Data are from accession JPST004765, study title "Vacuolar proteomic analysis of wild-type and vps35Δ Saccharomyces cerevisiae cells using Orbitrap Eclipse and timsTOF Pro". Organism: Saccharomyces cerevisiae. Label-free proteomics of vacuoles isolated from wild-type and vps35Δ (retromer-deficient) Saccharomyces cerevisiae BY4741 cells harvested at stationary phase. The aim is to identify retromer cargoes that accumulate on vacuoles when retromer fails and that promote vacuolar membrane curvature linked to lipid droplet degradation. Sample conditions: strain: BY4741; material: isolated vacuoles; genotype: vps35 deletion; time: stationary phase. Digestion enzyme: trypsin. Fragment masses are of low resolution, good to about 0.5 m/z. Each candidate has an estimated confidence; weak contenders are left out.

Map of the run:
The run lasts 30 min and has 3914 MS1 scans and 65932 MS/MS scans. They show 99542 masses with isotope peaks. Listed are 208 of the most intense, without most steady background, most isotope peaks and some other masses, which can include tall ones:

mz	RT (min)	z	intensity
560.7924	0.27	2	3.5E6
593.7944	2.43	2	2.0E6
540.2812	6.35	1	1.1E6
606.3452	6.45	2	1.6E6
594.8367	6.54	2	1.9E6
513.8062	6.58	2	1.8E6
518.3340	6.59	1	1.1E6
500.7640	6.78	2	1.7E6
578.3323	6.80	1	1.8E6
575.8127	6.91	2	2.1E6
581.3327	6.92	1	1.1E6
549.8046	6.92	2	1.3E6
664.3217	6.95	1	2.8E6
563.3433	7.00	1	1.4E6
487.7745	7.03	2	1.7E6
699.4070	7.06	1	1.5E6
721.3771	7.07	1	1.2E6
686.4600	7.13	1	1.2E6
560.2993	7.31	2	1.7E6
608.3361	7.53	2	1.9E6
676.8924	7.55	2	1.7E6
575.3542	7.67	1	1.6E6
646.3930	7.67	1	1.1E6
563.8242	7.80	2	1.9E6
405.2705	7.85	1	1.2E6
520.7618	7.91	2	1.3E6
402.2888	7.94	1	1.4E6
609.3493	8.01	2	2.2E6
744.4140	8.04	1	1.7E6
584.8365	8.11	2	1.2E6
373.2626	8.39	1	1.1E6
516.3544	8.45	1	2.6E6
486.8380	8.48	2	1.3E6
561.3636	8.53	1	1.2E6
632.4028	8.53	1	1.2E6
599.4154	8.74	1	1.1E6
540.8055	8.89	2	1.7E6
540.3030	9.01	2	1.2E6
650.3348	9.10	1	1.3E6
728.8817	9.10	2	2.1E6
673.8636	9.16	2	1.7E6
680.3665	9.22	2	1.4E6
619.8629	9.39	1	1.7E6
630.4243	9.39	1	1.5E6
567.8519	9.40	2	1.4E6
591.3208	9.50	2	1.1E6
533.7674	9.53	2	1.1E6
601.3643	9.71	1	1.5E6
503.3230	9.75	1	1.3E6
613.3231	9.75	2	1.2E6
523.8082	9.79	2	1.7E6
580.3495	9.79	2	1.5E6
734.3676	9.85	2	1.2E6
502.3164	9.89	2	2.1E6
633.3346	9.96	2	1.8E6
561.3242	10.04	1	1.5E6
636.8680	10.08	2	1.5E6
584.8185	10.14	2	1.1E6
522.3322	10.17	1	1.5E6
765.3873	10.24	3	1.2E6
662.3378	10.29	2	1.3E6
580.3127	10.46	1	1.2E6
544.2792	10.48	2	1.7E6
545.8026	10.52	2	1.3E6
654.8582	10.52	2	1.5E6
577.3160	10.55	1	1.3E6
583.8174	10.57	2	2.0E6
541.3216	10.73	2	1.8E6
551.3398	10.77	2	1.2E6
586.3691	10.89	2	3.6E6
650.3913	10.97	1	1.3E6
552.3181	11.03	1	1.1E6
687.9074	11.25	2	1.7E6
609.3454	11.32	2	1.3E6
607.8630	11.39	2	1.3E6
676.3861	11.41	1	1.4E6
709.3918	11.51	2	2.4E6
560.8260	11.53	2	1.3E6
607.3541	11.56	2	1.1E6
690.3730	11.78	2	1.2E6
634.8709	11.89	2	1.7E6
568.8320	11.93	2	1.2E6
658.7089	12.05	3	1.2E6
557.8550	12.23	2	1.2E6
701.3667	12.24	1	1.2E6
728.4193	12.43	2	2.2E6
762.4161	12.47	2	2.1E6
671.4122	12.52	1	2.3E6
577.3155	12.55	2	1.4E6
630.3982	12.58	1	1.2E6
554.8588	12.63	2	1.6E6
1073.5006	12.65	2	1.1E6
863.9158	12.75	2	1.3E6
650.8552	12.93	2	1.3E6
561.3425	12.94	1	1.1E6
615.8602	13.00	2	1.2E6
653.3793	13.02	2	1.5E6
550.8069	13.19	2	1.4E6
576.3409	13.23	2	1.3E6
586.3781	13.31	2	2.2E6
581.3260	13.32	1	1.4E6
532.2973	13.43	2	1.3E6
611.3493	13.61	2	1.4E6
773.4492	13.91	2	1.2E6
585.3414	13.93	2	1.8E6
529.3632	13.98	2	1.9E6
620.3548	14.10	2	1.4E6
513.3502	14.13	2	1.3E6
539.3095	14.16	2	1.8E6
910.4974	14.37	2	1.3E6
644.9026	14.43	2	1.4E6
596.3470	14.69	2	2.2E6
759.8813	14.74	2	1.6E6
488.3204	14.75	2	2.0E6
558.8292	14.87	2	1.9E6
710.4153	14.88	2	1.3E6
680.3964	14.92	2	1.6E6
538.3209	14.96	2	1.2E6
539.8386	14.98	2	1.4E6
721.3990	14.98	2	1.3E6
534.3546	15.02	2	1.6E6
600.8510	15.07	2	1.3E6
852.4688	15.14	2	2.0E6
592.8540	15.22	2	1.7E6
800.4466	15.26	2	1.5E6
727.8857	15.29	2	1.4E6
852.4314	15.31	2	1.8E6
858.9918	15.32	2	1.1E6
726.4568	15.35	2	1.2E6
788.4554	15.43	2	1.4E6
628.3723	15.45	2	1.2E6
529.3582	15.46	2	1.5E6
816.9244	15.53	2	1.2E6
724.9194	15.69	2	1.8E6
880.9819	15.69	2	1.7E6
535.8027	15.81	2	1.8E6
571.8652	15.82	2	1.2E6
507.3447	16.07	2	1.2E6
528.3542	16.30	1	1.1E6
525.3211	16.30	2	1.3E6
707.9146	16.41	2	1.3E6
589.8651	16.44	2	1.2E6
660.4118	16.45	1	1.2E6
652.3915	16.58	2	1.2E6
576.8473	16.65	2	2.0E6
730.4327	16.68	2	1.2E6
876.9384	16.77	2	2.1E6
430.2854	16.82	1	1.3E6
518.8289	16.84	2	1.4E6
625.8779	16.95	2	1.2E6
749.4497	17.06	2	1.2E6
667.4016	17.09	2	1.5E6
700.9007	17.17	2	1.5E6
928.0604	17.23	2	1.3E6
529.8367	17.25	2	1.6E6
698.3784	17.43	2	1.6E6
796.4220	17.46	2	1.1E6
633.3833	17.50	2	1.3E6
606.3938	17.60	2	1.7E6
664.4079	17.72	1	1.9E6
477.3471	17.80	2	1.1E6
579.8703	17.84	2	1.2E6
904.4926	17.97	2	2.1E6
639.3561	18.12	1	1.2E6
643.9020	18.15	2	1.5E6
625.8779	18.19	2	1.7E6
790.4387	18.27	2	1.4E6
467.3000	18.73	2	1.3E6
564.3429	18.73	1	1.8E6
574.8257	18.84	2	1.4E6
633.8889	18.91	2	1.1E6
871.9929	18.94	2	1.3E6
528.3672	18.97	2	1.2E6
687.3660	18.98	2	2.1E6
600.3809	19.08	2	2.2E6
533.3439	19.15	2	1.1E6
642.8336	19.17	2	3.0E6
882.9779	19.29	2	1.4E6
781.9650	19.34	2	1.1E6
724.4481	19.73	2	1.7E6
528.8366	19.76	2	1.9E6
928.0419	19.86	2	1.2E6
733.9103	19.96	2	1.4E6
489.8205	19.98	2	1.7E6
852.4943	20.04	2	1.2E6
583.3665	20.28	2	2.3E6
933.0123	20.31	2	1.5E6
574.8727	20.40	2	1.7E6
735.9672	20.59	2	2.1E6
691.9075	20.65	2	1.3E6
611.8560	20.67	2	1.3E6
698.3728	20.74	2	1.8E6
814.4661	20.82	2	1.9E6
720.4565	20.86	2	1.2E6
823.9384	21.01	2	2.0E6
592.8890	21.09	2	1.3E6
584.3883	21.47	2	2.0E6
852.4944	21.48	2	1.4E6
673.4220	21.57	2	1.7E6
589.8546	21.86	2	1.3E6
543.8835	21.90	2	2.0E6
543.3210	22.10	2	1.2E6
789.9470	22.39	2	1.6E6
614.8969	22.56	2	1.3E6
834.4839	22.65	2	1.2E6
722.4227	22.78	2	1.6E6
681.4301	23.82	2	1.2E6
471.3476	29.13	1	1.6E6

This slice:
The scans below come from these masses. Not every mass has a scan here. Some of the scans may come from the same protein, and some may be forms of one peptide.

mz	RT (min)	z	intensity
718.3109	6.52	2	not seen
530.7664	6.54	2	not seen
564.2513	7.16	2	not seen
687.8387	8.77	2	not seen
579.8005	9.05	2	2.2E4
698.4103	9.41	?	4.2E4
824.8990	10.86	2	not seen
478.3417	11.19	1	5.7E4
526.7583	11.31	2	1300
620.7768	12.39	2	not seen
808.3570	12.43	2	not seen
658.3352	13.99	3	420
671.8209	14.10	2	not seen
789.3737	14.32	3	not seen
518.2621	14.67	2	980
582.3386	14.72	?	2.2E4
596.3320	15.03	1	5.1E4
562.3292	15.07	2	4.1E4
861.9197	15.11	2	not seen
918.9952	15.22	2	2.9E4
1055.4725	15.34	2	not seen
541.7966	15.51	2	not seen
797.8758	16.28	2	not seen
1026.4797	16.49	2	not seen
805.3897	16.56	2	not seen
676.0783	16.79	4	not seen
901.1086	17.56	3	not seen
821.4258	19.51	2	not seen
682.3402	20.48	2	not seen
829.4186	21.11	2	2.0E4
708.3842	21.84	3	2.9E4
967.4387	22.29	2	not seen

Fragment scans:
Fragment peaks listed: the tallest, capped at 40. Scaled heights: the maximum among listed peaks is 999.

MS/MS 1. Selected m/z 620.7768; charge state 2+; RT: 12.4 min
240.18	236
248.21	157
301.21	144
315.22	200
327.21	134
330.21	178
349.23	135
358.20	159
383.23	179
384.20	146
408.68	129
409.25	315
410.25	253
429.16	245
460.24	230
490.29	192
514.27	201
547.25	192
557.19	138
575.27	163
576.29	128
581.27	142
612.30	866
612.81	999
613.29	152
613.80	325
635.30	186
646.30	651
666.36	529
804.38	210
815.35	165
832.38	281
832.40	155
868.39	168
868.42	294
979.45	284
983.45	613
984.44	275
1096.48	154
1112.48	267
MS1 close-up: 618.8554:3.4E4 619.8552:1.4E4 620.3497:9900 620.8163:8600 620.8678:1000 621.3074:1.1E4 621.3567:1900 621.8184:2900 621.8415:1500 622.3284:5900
Interpreted peaks:
m/z 240.18: b2-H2O
m/z 409.25: y3
m/z 460.24: b4
m/z 490.29: b8++
m/z 547.25: a5
m/z 557.19: b5-H2O or y9++
m/z 575.27: b5
m/z 646.30: b6
m/z 666.36: y5
m/z 804.38: a7
m/z 815.35: b7-NH3
m/z 832.38: b7
m/z 868.42: y7
m/z 979.45: b8
m/z 983.45: y8
m/z 984.44: y8 iso1
m/z 1112.48: y9
Putative peptide: KEDSDAWFDK
ID confidence: confident, 99%
Source protein: Endoplasmic reticulum junction formation protein lunapark (LNP1, P38878)

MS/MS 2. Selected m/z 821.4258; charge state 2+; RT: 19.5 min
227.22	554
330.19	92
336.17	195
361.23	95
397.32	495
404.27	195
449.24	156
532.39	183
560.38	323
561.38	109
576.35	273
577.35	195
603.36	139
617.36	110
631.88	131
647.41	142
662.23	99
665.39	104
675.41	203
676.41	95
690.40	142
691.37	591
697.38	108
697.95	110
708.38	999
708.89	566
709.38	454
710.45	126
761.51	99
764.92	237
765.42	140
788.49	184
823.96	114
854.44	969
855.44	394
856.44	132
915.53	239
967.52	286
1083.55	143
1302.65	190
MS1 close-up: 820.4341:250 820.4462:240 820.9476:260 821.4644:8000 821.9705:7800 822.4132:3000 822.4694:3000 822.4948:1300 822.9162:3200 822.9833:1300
Interpreted peaks:
m/z 227.22: b2
m/z 397.32: b4
m/z 404.27: y3
m/z 532.39: a5
m/z 560.38: b5
m/z 561.38: b5 iso1
m/z 576.35: y5
m/z 647.41: a6
m/z 675.41: b6
m/z 676.41: b6 iso1
m/z 691.37: y6
m/z 708.38: y12++
m/z 764.92: y13++
m/z 788.49: b7
m/z 854.44: y7
m/z 855.44: y7 iso1
m/z 967.52: y8
m/z 1302.65: y11
Putative peptide: LIIGYDIYDTAQTR
ID confidence: confident, 99%
Source protein: Protein FMP27, mitochondrial (FMP27, Q06179)

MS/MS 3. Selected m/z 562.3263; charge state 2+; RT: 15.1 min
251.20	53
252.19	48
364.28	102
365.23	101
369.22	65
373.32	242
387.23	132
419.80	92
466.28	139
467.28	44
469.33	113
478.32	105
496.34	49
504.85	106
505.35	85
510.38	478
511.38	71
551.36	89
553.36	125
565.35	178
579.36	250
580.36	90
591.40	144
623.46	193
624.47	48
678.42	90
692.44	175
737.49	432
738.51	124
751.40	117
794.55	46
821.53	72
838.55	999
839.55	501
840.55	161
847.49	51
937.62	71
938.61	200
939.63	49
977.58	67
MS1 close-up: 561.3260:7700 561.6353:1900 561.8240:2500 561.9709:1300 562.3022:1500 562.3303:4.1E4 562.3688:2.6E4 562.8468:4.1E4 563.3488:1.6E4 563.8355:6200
Interpreted peaks:
m/z 369.22: b4-H2O
m/z 373.32: y3
m/z 387.23: b4
m/z 419.80: y7++
m/z 469.33: y8++
m/z 504.85: y9++
m/z 510.38: y4
m/z 511.38: y4 iso1
m/z 553.36: p-H2O++
m/z 623.46: y5
m/z 624.47: y5 iso1
m/z 737.49: y6
m/z 738.51: y6 iso1
m/z 751.40: b7
m/z 821.53: y7-NH3
m/z 838.55: y7
m/z 839.55: y7 iso1
m/z 847.49: b8-NH3
m/z 937.62: y8
m/z 977.58: b9
Putative peptide: DAVTNIHLLK
ID confidence: confident, 99%
Source protein: Vitamin B6 transporter TPN1 (TPN1, P53099)

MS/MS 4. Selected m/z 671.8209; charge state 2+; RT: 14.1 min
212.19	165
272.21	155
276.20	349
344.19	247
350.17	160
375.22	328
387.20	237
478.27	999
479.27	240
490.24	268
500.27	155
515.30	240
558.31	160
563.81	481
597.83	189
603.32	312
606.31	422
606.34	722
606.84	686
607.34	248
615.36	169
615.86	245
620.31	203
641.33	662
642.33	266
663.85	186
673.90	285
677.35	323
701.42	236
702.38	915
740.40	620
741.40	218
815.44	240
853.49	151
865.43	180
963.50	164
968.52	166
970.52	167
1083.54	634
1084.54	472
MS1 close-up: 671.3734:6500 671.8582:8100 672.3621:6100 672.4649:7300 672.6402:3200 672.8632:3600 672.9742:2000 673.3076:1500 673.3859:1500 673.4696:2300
Interpreted peaks:
m/z 276.20: y2
m/z 375.22: b3
m/z 478.27: y4
m/z 479.27: y4 iso1
m/z 490.24: b4
m/z 603.32: b5
m/z 606.34: y10++
m/z 641.33: y5
m/z 642.33: y5 iso1
m/z 702.38: b6
m/z 740.40: y6
m/z 741.40: y6 iso1
m/z 853.49: y7
m/z 865.43: b7
m/z 968.52: y8
m/z 1083.54: y9
m/z 1084.54: y9 iso1
Putative peptide: MKDDLVYAMEK
ID confidence: confident, 99%
Source protein: Protein FMP27, mitochondrial (FMP27, Q06179)

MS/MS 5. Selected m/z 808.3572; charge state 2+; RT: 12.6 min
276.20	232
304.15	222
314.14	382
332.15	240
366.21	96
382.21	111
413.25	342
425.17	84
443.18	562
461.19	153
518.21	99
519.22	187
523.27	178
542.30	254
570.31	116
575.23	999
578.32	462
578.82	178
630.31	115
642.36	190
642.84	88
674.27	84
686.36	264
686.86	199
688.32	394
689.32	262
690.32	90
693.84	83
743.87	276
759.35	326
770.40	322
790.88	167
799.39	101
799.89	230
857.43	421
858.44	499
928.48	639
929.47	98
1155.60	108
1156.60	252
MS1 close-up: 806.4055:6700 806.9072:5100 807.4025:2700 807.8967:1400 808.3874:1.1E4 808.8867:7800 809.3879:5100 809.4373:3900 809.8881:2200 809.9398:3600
Interpreted peaks:
m/z 276.20: y2
m/z 304.15: a3
m/z 314.14: b3-H2O
m/z 332.15: b3
m/z 413.25: y3
m/z 443.18: b4-H2O
m/z 461.19: b4
m/z 518.21: b5
m/z 542.30: y4
m/z 575.23: b6
m/z 578.32: y11++
m/z 642.84: y12++
m/z 686.36: y13++
m/z 688.32: b7
m/z 743.87: y14++
m/z 759.35: b8
m/z 770.40: y6
m/z 799.39: p-H2O++
m/z 857.43: y7
m/z 928.48: y8
m/z 929.47: y8 iso1
m/z 1155.60: y11
Putative peptide: [Acetyl]-SDSEGGLASEVEHEK
ID confidence: confident, 99%
Source protein: Chromatin structure-remodeling complex subunit RSC7 (NPL6, P32832)

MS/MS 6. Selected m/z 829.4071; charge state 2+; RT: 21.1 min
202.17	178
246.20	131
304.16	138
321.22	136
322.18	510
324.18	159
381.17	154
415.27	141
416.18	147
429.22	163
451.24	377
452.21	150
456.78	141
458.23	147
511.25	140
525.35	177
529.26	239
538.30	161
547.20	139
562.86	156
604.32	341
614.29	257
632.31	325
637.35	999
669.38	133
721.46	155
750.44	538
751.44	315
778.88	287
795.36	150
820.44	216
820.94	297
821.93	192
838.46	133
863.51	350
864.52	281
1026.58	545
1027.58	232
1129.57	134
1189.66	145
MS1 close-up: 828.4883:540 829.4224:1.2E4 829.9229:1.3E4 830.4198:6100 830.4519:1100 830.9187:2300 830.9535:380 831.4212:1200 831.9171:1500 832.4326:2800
Interpreted peaks:
m/z 304.16: b3-H2O or y3-NH3
m/z 321.22: y3
m/z 322.18: b3
m/z 451.24: b4-H2O
m/z 452.21: b4-H2O iso1
m/z 604.32: a5
m/z 614.29: b5-H2O
m/z 632.31: b5
m/z 637.35: y6
m/z 750.44: y7
m/z 751.44: y7 iso1
m/z 795.36: b6
m/z 820.44: p-H2O++
m/z 863.51: y8
m/z 1026.58: y9
m/z 1027.58: y9 iso1
m/z 1189.66: y10
Putative peptide: YASFYYLLNTTSSK
ID confidence: confident, 99%
Source protein: Protein FMP27, mitochondrial (FMP27, Q06179)

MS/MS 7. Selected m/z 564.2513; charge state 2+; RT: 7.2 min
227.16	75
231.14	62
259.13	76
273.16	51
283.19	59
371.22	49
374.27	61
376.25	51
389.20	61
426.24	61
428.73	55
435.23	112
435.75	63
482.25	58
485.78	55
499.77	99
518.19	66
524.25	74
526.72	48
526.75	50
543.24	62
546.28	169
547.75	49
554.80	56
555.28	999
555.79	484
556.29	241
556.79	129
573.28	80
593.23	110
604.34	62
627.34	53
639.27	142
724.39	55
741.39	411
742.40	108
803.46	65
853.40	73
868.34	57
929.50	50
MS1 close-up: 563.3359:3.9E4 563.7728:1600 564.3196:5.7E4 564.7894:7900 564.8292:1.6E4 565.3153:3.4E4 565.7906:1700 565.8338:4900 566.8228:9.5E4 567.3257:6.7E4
Interpreted peaks:
m/z 231.14: a2
m/z 259.13: b2
m/z 371.22: y6++
m/z 374.27: y3
m/z 435.23: y7++
m/z 499.77: y8++
m/z 524.25: b4
m/z 555.28: p-H2O++
m/z 604.34: y5
m/z 639.27: b5
m/z 724.39: y6-NH3
m/z 741.39: y6
m/z 742.40: y6 iso1
m/z 868.34: b7
Putative peptide: EEQHDDNIK
ID confidence: confident, 99%
Source protein: DNA topoisomerase 2 (TOP2, P06786)

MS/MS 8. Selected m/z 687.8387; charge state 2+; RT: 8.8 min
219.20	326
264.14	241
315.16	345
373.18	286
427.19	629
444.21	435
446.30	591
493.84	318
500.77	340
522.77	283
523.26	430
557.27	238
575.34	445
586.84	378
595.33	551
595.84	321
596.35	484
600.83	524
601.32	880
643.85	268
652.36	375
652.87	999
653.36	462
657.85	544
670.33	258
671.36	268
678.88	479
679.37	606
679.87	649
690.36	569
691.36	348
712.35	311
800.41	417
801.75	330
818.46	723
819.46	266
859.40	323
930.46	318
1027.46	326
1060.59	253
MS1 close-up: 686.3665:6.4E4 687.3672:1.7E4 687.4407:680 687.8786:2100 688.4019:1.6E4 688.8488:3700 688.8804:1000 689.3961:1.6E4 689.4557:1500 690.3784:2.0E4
Interpreted peaks:
m/z 315.16: b3
m/z 427.19: b4-NH3
m/z 444.21: b4
m/z 446.30: y4
m/z 522.77: b9++
m/z 557.27: b5
m/z 575.34: y5
m/z 595.33: y10++
m/z 652.36: y11++
m/z 678.88: p-H2O++
m/z 690.36: y6
m/z 800.41: b7
m/z 818.46: y7
m/z 819.46: y7 iso1
m/z 1060.59: y9
Putative peptide: ANEELKDEDIAK
ID confidence: confident, 99%
Source protein: Protein FMP27, mitochondrial (FMP27, Q06179)

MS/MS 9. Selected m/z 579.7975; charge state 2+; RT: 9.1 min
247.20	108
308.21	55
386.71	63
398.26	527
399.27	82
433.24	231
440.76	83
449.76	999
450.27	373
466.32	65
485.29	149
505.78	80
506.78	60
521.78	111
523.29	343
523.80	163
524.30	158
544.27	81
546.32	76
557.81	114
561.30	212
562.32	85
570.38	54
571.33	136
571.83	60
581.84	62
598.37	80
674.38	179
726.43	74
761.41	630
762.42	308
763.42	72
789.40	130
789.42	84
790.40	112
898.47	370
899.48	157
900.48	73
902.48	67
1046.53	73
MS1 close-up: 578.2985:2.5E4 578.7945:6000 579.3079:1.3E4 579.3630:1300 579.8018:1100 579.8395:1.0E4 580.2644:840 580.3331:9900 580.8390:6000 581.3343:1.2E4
Interpreted peaks:
m/z 398.26: b3
m/z 399.27: b3 iso1
m/z 433.24: y4
m/z 449.76: y8++
m/z 485.29: b4
m/z 523.29: y9++
m/z 544.27: y5-NH3
m/z 561.30: y5
m/z 562.32: y5 iso1
m/z 570.38: a5
m/z 598.37: b5
m/z 674.38: y6
m/z 726.43: b6
m/z 761.41: y7
m/z 762.42: y7 iso1
m/z 898.47: y8
m/z 899.48: y8 iso1
Putative peptide: IFHSLQGNDK
ID confidence: confident, 99%
Source protein: DNA topoisomerase 2 (TOP2, P06786)

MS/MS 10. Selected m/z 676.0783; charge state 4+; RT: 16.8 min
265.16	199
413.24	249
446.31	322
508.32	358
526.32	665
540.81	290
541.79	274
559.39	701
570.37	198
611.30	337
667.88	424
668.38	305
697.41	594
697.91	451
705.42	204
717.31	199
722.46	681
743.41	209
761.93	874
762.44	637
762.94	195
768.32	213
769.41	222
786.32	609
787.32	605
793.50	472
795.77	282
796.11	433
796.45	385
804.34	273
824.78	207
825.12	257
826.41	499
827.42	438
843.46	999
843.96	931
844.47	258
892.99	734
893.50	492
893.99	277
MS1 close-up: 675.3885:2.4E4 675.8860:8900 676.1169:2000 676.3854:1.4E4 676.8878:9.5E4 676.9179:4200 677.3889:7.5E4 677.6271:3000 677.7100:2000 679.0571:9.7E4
Interpreted peaks:
m/z 508.32: y13+++
m/z 540.81: y9++
m/z 697.41: y12++
m/z 705.42: b13++
m/z 717.31: b7
m/z 761.93: y13++
m/z 796.11: y21+++
m/z 804.34: b8
m/z 825.12: y22+++
m/z 843.46: y14++
m/z 892.99: y15++
Putative peptide: NDSPSDTSIVYETVIHDNDLNKPK
ID confidence: fairly confident, 90%
Source protein: Chromatin structure-remodeling complex subunit RSC7 (NPL6, P32832)

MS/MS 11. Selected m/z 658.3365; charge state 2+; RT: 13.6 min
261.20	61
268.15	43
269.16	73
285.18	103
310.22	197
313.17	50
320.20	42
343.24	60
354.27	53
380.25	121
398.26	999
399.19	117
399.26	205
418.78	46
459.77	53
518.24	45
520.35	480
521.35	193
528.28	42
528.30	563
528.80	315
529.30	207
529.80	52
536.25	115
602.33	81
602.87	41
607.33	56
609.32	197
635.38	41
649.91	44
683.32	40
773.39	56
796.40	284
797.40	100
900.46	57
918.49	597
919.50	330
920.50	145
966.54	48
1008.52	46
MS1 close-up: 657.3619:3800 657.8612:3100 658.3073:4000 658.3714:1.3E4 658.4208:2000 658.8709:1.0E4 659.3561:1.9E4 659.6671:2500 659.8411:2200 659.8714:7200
Interpreted peaks:
m/z 261.20: b2
m/z 310.22: y2
m/z 380.25: b3-H2O
m/z 398.26: b3
m/z 399.19: b3 iso1
m/z 459.77: y8++
m/z 520.35: y4
m/z 521.35: y4 iso1
m/z 528.30: y9++
m/z 635.38: y5
m/z 796.40: b7
m/z 797.40: b7 iso1
m/z 900.46: y8-H2O
m/z 918.49: y8
m/z 919.50: y8 iso1
Putative peptide: IFHPADDPLYK
ID confidence: confident, 99%
Source protein: DNA topoisomerase 2 (TOP2, P06786)

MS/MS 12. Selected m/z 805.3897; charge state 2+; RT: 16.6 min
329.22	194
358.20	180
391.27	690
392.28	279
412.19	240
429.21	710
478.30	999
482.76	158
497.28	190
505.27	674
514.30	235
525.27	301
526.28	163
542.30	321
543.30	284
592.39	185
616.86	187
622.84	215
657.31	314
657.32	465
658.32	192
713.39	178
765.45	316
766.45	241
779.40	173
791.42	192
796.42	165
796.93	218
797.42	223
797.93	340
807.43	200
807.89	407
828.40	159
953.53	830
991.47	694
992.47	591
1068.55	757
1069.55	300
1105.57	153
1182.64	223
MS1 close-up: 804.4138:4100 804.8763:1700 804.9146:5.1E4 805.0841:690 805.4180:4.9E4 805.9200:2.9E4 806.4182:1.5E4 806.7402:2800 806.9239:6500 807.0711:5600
Interpreted peaks:
m/z 391.27: y3
m/z 412.19: b5-NH3
m/z 429.21: b5
m/z 478.30: y4
m/z 514.30: a6
m/z 525.27: b6-NH3
m/z 542.30: b6
m/z 657.32: b7
m/z 658.32: b7 iso1
m/z 765.45: y7
m/z 796.42: p-H2O++
m/z 828.40: b9-NH3
m/z 953.53: y9
m/z 1068.55: y10
m/z 1069.55: y10 iso1
Putative peptide: AGGNELDSTSSLSPFK
ID confidence: fairly confident, 90%
Source protein: Endoplasmic reticulum junction formation protein lunapark (LNP1, P38878)

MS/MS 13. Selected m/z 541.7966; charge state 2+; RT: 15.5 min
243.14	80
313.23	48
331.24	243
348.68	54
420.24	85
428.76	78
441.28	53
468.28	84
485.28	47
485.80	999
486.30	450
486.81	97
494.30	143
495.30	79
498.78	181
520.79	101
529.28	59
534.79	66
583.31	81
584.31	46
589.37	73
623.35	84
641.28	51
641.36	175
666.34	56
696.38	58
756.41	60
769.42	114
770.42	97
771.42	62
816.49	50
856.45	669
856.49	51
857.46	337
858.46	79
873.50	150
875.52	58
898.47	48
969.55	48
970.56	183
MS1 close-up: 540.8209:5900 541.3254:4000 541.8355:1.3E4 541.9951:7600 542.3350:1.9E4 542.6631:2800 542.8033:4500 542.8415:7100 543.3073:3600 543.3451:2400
Interpreted peaks:
m/z 313.23: y3-H2O
m/z 331.24: y3
m/z 428.76: y7++
m/z 485.28: y8++
m/z 494.30: y4
m/z 589.37: b5
m/z 623.35: y5-H2O
m/z 641.36: y5
m/z 769.42: y6
m/z 856.45: y7
m/z 969.55: y8
Putative peptide: LLSQFYPSK
ID confidence: confident, 99%
Source protein: Initiation-specific alpha-1,6-mannosyltransferase (OCH1, P31755)

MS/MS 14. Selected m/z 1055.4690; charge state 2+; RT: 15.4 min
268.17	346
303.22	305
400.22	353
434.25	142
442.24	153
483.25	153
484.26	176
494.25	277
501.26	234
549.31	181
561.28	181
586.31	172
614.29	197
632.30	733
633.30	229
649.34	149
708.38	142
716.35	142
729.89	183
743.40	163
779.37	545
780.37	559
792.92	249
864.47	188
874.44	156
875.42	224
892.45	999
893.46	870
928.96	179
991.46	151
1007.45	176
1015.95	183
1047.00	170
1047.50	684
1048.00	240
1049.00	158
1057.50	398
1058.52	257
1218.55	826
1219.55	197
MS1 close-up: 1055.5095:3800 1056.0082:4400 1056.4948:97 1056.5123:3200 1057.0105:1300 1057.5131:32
Interpreted peaks:
m/z 268.17: b3-H2O
m/z 303.22: y2
m/z 400.22: b4
m/z 434.25: y3
m/z 483.25: b5-H2O
m/z 484.26: b5-NH3
m/z 501.26: b5
m/z 561.28: y9++
m/z 614.29: b6-H2O
m/z 632.30: b6
m/z 633.30: b6 iso1
m/z 649.34: y5
m/z 779.37: b7
m/z 864.47: a8
m/z 874.44: b8-H2O
m/z 875.42: b8-NH3
m/z 892.45: b8
m/z 1007.45: y8
m/z 1218.55: y10
m/z 1219.55: y10 iso1
Putative peptide: PSTNTMFIPNQDDTNMQR
ID confidence: confident, 99%
Source protein: Protein FMP27, mitochondrial (FMP27, Q06179)

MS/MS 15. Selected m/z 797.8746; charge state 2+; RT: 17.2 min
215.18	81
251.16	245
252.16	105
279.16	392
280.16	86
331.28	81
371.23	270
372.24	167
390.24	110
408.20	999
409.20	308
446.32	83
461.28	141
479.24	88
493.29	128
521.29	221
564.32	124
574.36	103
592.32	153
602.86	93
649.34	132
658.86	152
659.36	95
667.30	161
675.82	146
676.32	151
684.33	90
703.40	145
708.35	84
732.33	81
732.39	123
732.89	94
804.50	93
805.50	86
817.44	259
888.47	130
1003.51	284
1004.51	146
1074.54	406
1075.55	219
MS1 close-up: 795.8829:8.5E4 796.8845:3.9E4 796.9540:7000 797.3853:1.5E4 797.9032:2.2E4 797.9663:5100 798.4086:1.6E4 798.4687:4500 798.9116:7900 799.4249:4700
Interpreted peaks:
m/z 251.16: a2
m/z 279.16: b2
m/z 331.28: y3
m/z 390.24: b3-H2O
m/z 408.20: b3
m/z 409.20: b3 iso1
m/z 493.29: a4
m/z 521.29: b4
m/z 564.32: a5
m/z 574.36: y5
m/z 592.32: b5
m/z 658.86: y12++
m/z 703.40: y6
m/z 732.39: y13++
m/z 817.44: y7
m/z 888.47: y8
m/z 1003.51: y9
m/z 1004.51: y9 iso1
m/z 1074.54: y10
m/z 1075.55: y10 iso1
Putative peptide: MFEIADANEENALK
ID confidence: confident, 99%
Source protein: DNA topoisomerase 2 (TOP2, P06786)

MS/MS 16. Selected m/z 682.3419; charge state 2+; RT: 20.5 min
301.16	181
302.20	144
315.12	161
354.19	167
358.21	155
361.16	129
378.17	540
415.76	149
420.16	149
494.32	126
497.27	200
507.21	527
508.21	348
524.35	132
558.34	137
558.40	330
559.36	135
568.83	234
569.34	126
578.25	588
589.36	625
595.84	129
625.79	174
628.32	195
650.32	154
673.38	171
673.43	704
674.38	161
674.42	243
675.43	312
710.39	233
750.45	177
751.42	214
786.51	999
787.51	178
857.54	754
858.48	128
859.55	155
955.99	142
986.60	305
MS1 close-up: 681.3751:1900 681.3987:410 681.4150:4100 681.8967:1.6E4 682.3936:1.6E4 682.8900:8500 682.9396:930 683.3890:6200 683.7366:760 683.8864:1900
Interpreted peaks:
m/z 378.17: b3
m/z 507.21: b4
m/z 558.40: y5
m/z 559.36: y5 iso1
m/z 578.25: b5
m/z 786.51: y7
m/z 787.51: y7 iso1
m/z 857.54: y8
m/z 858.48: y8 iso1
m/z 986.60: y9
Putative peptide: DDFEAIDNAILK
ID confidence: fairly confident, 90%
Source protein: Protein FMP27, mitochondrial (FMP27, Q06179)

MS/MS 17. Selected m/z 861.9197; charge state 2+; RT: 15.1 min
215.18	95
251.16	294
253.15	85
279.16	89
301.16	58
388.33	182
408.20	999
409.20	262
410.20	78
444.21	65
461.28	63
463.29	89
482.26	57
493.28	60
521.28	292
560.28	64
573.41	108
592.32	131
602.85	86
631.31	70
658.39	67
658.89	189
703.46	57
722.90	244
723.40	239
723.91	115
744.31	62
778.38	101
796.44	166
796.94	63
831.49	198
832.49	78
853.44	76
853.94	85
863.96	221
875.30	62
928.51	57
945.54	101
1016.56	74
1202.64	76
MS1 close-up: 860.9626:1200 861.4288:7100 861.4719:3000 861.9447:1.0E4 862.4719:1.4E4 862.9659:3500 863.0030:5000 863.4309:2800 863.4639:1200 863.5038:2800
Against scan 15, the neutral mass is about 128.09 Da heavier. Recurring here: scan 15's b2, b3, b4 and b5. Shifted by that mass, divided by the ion's charge: scan 15's y6 to 831.49 (y7 here), y7 to 945.54 (y8 here), y8 to 1016.56 (y9 here), y10 to 1202.64 (y11 here), y12++ to 722.90 (y13++ here).
Interpreted peaks:
m/z 251.16: a2
m/z 279.16: b2
m/z 388.33: y3
m/z 408.20: b3
m/z 409.20: b3 iso1
m/z 493.28: a4
m/z 521.28: b4
m/z 573.41: y5
m/z 592.32: b5
m/z 658.39: y12++
m/z 722.90: y13++
m/z 778.38: b7
m/z 796.44: y14++
m/z 831.49: y7
m/z 832.49: y7 iso1
m/z 875.30: b8-NH3
m/z 928.51: y8-NH3
m/z 945.54: y8
m/z 1016.56: y9
m/z 1202.64: y11
Putative peptide: MFEIADANEENALKK
ID confidence: confident, 99%
Source protein: DNA topoisomerase 2 (TOP2, P06786)

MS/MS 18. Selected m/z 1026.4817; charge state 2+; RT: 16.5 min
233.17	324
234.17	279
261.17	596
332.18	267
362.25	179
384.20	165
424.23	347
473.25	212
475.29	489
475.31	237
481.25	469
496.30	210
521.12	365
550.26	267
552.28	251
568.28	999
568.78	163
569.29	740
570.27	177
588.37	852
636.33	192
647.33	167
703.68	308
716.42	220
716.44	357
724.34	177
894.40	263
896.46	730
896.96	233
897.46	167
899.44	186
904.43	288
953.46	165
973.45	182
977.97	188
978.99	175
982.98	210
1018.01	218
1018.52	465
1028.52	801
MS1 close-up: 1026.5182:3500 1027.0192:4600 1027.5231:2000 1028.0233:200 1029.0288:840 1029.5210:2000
Interpreted peaks:
m/z 233.17: a2
m/z 261.17: b2
m/z 424.23: b3
m/z 475.29: y4
m/z 481.25: b4
m/z 550.26: b5-H2O
m/z 568.28: b5
m/z 588.37: y5
m/z 647.33: b6-H2O
m/z 716.44: y6
m/z 894.40: b8
m/z 896.46: y16++
m/z 899.44: y8-NH3
m/z 977.97: y17++
Putative peptide: PYYGSPNDEIAEQINDVK
ID confidence: confident, 99%
Source protein: DNA topoisomerase 2 (TOP2, P06786)

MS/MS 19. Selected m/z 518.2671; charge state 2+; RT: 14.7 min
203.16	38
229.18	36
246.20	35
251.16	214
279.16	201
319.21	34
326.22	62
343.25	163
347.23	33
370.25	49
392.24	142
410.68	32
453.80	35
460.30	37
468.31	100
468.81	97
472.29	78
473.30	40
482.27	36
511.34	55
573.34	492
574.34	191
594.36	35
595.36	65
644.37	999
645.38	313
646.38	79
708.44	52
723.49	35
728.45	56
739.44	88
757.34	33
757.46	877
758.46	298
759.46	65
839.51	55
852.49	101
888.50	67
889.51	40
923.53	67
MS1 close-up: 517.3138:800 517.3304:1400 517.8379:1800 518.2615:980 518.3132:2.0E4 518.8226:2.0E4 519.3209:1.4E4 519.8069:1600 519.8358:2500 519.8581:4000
Interpreted peaks:
m/z 229.18: y2-NH3
m/z 246.20: y2
m/z 251.16: a2
m/z 279.16: b2
m/z 326.22: y3-NH3
m/z 343.25: y3
m/z 392.24: b3
m/z 472.29: y4
m/z 573.34: y5
m/z 574.34: y5 iso1
m/z 644.37: y6
m/z 645.38: y6 iso1
m/z 739.44: y7-H2O
m/z 757.46: y7
m/z 758.46: y7 iso1
m/z 888.50: y8
m/z 889.51: y8 iso1
Putative peptide: FMLATEPAR
ID confidence: confident, 99%
Source protein: Chromatin structure-remodeling complex subunit RSC7 (NPL6, P32832)

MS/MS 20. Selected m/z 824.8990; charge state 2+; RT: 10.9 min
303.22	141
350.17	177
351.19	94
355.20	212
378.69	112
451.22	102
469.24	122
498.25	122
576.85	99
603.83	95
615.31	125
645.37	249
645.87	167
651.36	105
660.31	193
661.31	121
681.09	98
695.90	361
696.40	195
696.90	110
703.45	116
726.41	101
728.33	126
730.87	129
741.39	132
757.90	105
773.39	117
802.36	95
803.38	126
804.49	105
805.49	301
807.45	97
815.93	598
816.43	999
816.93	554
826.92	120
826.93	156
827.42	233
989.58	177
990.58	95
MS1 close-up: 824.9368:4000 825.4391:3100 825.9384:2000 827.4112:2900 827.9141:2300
Interpreted peaks:
m/z 303.22: y2
m/z 469.24: a4
m/z 576.85: y10++
m/z 645.37: y11++
m/z 660.31: b5
m/z 695.90: y12++
m/z 703.45: y6
m/z 815.93: p-H2O++
m/z 827.42: b7-H2O
m/z 989.58: y9
m/z 990.58: y9 iso1
Putative peptide: EETHYNATSSIIQR
ID confidence: confident, 99%
Source protein: Endoplasmic reticulum junction formation protein lunapark (LNP1, P38878)

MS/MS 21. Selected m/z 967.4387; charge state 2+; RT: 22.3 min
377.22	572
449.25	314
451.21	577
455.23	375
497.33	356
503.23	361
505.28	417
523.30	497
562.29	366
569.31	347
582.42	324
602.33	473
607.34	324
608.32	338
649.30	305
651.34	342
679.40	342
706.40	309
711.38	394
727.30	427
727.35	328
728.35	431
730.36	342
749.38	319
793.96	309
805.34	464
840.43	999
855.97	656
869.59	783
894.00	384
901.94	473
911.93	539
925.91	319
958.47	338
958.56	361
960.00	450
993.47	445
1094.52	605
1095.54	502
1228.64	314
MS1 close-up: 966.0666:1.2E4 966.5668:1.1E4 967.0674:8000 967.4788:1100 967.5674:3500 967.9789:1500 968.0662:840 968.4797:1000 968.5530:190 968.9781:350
Interpreted peaks:
m/z 377.22: y3
m/z 449.25: b4
m/z 497.33: y8++
m/z 505.28: y4
m/z 727.30: b6
m/z 749.38: y6
m/z 840.43: b7
m/z 958.56: p-H2O++
m/z 993.47: y8
m/z 1094.52: y9
m/z 1095.54: y9 iso1
Putative peptide: IYGDFMITEDMLQSDR
ID confidence: fairly confident, 90%
Source protein: Protein FMP27, mitochondrial (FMP27, Q06179)

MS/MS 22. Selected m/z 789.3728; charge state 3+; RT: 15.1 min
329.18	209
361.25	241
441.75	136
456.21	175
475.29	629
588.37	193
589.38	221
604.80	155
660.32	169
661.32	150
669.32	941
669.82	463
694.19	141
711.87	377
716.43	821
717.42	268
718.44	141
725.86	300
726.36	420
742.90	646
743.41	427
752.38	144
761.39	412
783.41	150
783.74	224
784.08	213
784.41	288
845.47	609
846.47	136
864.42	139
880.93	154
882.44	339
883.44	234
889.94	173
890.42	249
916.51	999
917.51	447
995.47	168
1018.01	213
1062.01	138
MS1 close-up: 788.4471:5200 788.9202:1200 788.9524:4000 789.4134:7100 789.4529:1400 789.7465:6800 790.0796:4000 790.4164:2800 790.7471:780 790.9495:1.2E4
Against scan 18, this peptide measures about 314.15 Da heavier. The peaks in common include that scan's y4, y5 and y6. Moved by the same mass: that scan's b5 to 882.44 (b8 here).
Interpreted peaks:
m/z 361.25: y3
m/z 441.75: b8++
m/z 475.29: y4
m/z 588.37: y5
m/z 604.80: b11++
m/z 660.32: b12-H2O++
m/z 669.32: b12++
m/z 694.19: y12++
m/z 716.43: y6
m/z 717.42: y6 iso1
m/z 725.86: b13++
m/z 742.90: y13++
m/z 752.38: b14-H2O++
m/z 761.39: b14++
m/z 783.74: p-H2O+++
m/z 845.47: y7
m/z 846.47: y7 iso1
m/z 864.42: b8-H2O
m/z 880.93: b16-H2O++
m/z 882.44: b8
m/z 883.44: b8 iso1
m/z 889.94: b16++
m/z 916.51: y8
m/z 917.51: y8 iso1
Putative peptide: EGKPYYGSPNDEIAEQINDVK
ID confidence: confident, 99%
Source protein: DNA topoisomerase 2 (TOP2, P06786)

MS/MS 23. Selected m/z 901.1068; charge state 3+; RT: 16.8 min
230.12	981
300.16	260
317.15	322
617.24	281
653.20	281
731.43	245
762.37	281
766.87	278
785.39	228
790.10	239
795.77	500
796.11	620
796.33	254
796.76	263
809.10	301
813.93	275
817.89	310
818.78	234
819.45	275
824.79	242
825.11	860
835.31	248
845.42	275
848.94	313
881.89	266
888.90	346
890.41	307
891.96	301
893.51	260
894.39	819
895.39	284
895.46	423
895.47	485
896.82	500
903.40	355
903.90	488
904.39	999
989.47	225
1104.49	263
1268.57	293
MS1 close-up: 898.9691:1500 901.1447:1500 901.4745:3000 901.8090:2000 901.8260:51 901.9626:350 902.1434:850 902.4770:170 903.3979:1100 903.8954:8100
Same neutral mass as scan 10, in a different charge state and at about the same time. The peaks in common include that scan's y13++, y21+++ and y22+++.
Interpreted peaks:
m/z 230.12: b2
m/z 300.16: b3-NH3 or y5++
m/z 317.15: b3
m/z 762.37: y13++
m/z 796.11: y21+++
m/z 825.11: y22+++
Putative peptide: NDSPSDTSIVYETVIHDNDLNKPK
ID confidence: tentative, 60%
Next best: something unlisted - tentative, 40%
Source protein: Chromatin structure-remodeling complex subunit RSC7 (NPL6, P32832), if the peptide is right

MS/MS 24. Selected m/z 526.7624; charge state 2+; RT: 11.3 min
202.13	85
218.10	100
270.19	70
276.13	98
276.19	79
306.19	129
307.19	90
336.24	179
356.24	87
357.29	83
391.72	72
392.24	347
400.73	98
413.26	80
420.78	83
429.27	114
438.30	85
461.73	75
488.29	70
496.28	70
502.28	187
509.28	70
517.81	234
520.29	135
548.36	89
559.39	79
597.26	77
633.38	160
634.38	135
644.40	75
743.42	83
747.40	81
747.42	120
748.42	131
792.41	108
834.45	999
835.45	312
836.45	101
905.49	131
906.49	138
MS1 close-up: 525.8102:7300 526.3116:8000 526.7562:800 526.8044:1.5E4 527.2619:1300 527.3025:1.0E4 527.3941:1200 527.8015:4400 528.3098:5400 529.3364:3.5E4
Interpreted peaks:
m/z 306.19: b3
m/z 392.24: y3
m/z 502.28: y4-H2O
m/z 517.81: p-H2O++
m/z 520.29: y4
m/z 633.38: y5
m/z 644.40: b6-NH3
m/z 747.42: y6
m/z 834.45: y7
m/z 835.45: y7 iso1
m/z 905.49: y8
m/z 906.49: b8
Putative peptide: FASNLQNMK
ID confidence: confident, 99%
Source protein: Protein FMP27, mitochondrial (FMP27, Q06179)

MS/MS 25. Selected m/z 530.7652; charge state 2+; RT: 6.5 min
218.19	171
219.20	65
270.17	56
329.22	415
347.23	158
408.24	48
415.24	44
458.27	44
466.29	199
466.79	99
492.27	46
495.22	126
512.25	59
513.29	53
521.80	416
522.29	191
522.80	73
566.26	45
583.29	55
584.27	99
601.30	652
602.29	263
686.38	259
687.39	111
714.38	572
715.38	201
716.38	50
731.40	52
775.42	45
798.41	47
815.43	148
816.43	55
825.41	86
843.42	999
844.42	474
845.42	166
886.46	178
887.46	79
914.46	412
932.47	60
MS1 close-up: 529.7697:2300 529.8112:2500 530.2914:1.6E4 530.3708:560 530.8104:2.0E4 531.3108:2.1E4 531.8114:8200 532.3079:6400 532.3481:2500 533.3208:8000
Interpreted peaks:
m/z 218.19: y2
m/z 329.22: y3-H2O
m/z 347.23: y3
m/z 415.24: b3
m/z 466.29: y8++
m/z 512.25: b4-H2O
m/z 521.80: p-H2O++
m/z 583.29: b5-H2O
m/z 584.27: b5-NH3
m/z 601.30: b5
m/z 602.29: b5 iso1
m/z 686.38: a6
m/z 714.38: b6
m/z 715.38: b6 iso1
m/z 775.42: y7
m/z 815.43: a7
m/z 825.41: b7-H2O
m/z 843.42: b7
m/z 844.42: b7 iso1
m/z 886.46: a8
m/z 914.46: b8
Putative peptide: EREDAIEAK
ID confidence: confident, 99%
Source protein: Endoplasmic reticulum junction formation protein lunapark (LNP1, P38878)

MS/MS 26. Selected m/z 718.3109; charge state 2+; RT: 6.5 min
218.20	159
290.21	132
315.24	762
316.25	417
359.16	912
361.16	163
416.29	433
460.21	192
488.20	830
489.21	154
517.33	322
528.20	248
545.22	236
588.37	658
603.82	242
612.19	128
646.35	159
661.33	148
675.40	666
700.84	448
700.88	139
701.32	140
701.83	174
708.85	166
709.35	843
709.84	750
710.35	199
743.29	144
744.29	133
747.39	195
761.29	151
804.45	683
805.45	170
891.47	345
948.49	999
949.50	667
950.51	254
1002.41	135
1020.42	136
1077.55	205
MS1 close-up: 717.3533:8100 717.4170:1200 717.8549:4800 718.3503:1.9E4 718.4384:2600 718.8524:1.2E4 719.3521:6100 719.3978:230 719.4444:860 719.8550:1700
Interpreted peaks:
m/z 218.20: y2
m/z 315.24: y3
m/z 359.16: b3
m/z 416.29: y4
m/z 460.21: a4
m/z 488.20: b4
m/z 489.21: b4 iso1
m/z 517.33: y5
m/z 528.20: b5-NH3
m/z 545.22: b5
m/z 588.37: y6
m/z 603.82: y12++
m/z 661.33: y13++
m/z 675.40: y7
m/z 709.35: p-H2O++
m/z 743.29: b7-H2O
m/z 761.29: b7
m/z 804.45: y8
m/z 805.45: y8 iso1
m/z 891.47: y9
m/z 948.49: y10
m/z 949.50: y10 iso1
m/z 1002.41: b10-H2O
m/z 1020.42: b10
m/z 1077.55: y11
Putative peptide: NDEEGSESATTPAK
ID confidence: confident, 99%
Source protein: Initiation-specific alpha-1,6-mannosyltransferase (OCH1, P31755)

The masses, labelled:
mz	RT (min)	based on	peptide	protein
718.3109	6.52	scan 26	NDEEGSESATTPAK	OCH1
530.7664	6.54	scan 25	EREDAIEAK	LNP1
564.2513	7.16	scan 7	EEQHDDNIK	TOP2
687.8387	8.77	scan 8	ANEELKDEDIAK	FMP27
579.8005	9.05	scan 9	IFHSLQGNDK	TOP2
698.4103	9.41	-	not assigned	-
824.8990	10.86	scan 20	EETHYNATSSIIQR	LNP1
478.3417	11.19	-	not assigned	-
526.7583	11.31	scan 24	FASNLQNMK	FMP27
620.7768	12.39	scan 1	KEDSDAWFDK	LNP1
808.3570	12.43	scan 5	[Acetyl]-SDSEGGLASEVEHEK	NPL6
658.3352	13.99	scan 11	IFHPADDPLYK	TOP2
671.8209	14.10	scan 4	MKDDLVYAMEK	FMP27
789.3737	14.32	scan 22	EGKPYYGSPNDEIAEQINDVK	TOP2
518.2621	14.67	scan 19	FMLATEPAR	NPL6
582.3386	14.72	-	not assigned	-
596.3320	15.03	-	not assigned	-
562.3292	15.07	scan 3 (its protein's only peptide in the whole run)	DAVTNIHLLK	TPN1 (rests on one peptide)
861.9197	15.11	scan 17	MFEIADANEENALKK	TOP2
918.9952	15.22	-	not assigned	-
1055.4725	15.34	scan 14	PSTNTMFIPNQDDTNMQR	FMP27
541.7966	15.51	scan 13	LLSQFYPSK	OCH1
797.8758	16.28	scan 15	MFEIADANEENALK	TOP2
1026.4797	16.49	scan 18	PYYGSPNDEIAEQINDVK	TOP2
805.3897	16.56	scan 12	AGGNELDSTSSLSPFK	LNP1
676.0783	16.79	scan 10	NDSPSDTSIVYETVIHDNDLNKPK	NPL6
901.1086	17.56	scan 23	NDSPSDTSIVYETVIHDNDLNKPK (uncertain)	NPL6, if the peptide is right
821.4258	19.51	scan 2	LIIGYDIYDTAQTR	FMP27
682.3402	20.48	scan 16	DDFEAIDNAILK	FMP27
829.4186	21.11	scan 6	YASFYYLLNTTSSK	FMP27
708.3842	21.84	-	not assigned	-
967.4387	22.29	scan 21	IYGDFMITEDMLQSDR	FMP27

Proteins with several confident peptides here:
- Scans 1, 12, 20 and 25: 4 peptides of Endoplasmic reticulum junction formation protein lunapark (LNP1, P38878). These scans cover residues 129-142, 189-198, 204-219 and 256-264 of its 278 residues.
- Scans 2, 4, 6, 8, 14, 16, 21 and 24: 8 peptides of Protein FMP27, mitochondrial (FMP27, Q06179). These scans cover residues 244-266, 616-624, 1114-1125, 1322-1337, 1510-1541 and 2260-2273 of its 2628 residues.
- Scans 5, 10 and 19: 3 peptides of Chromatin structure-remodeling complex subunit RSC7 (NPL6, P32832). These scans cover residues 2-16, 164-172 and 376-399 of its 435 residues. Scan 23 may belong here too.
- Scans 7, 9, 11, 15, 17, 18 and 22: 7 peptides of DNA topoisomerase 2 (TOP2, P06786). These scans cover residues 400-414, 626-635, 794-804, 934-942 and 1063-1083 of its 1428 residues.
- Scans 13 and 26: 2 peptides of Initiation-specific alpha-1,6-mannosyltransferase (OCH1, P31755). These scans cover residues 37-45 and 376-389 of its 480 residues.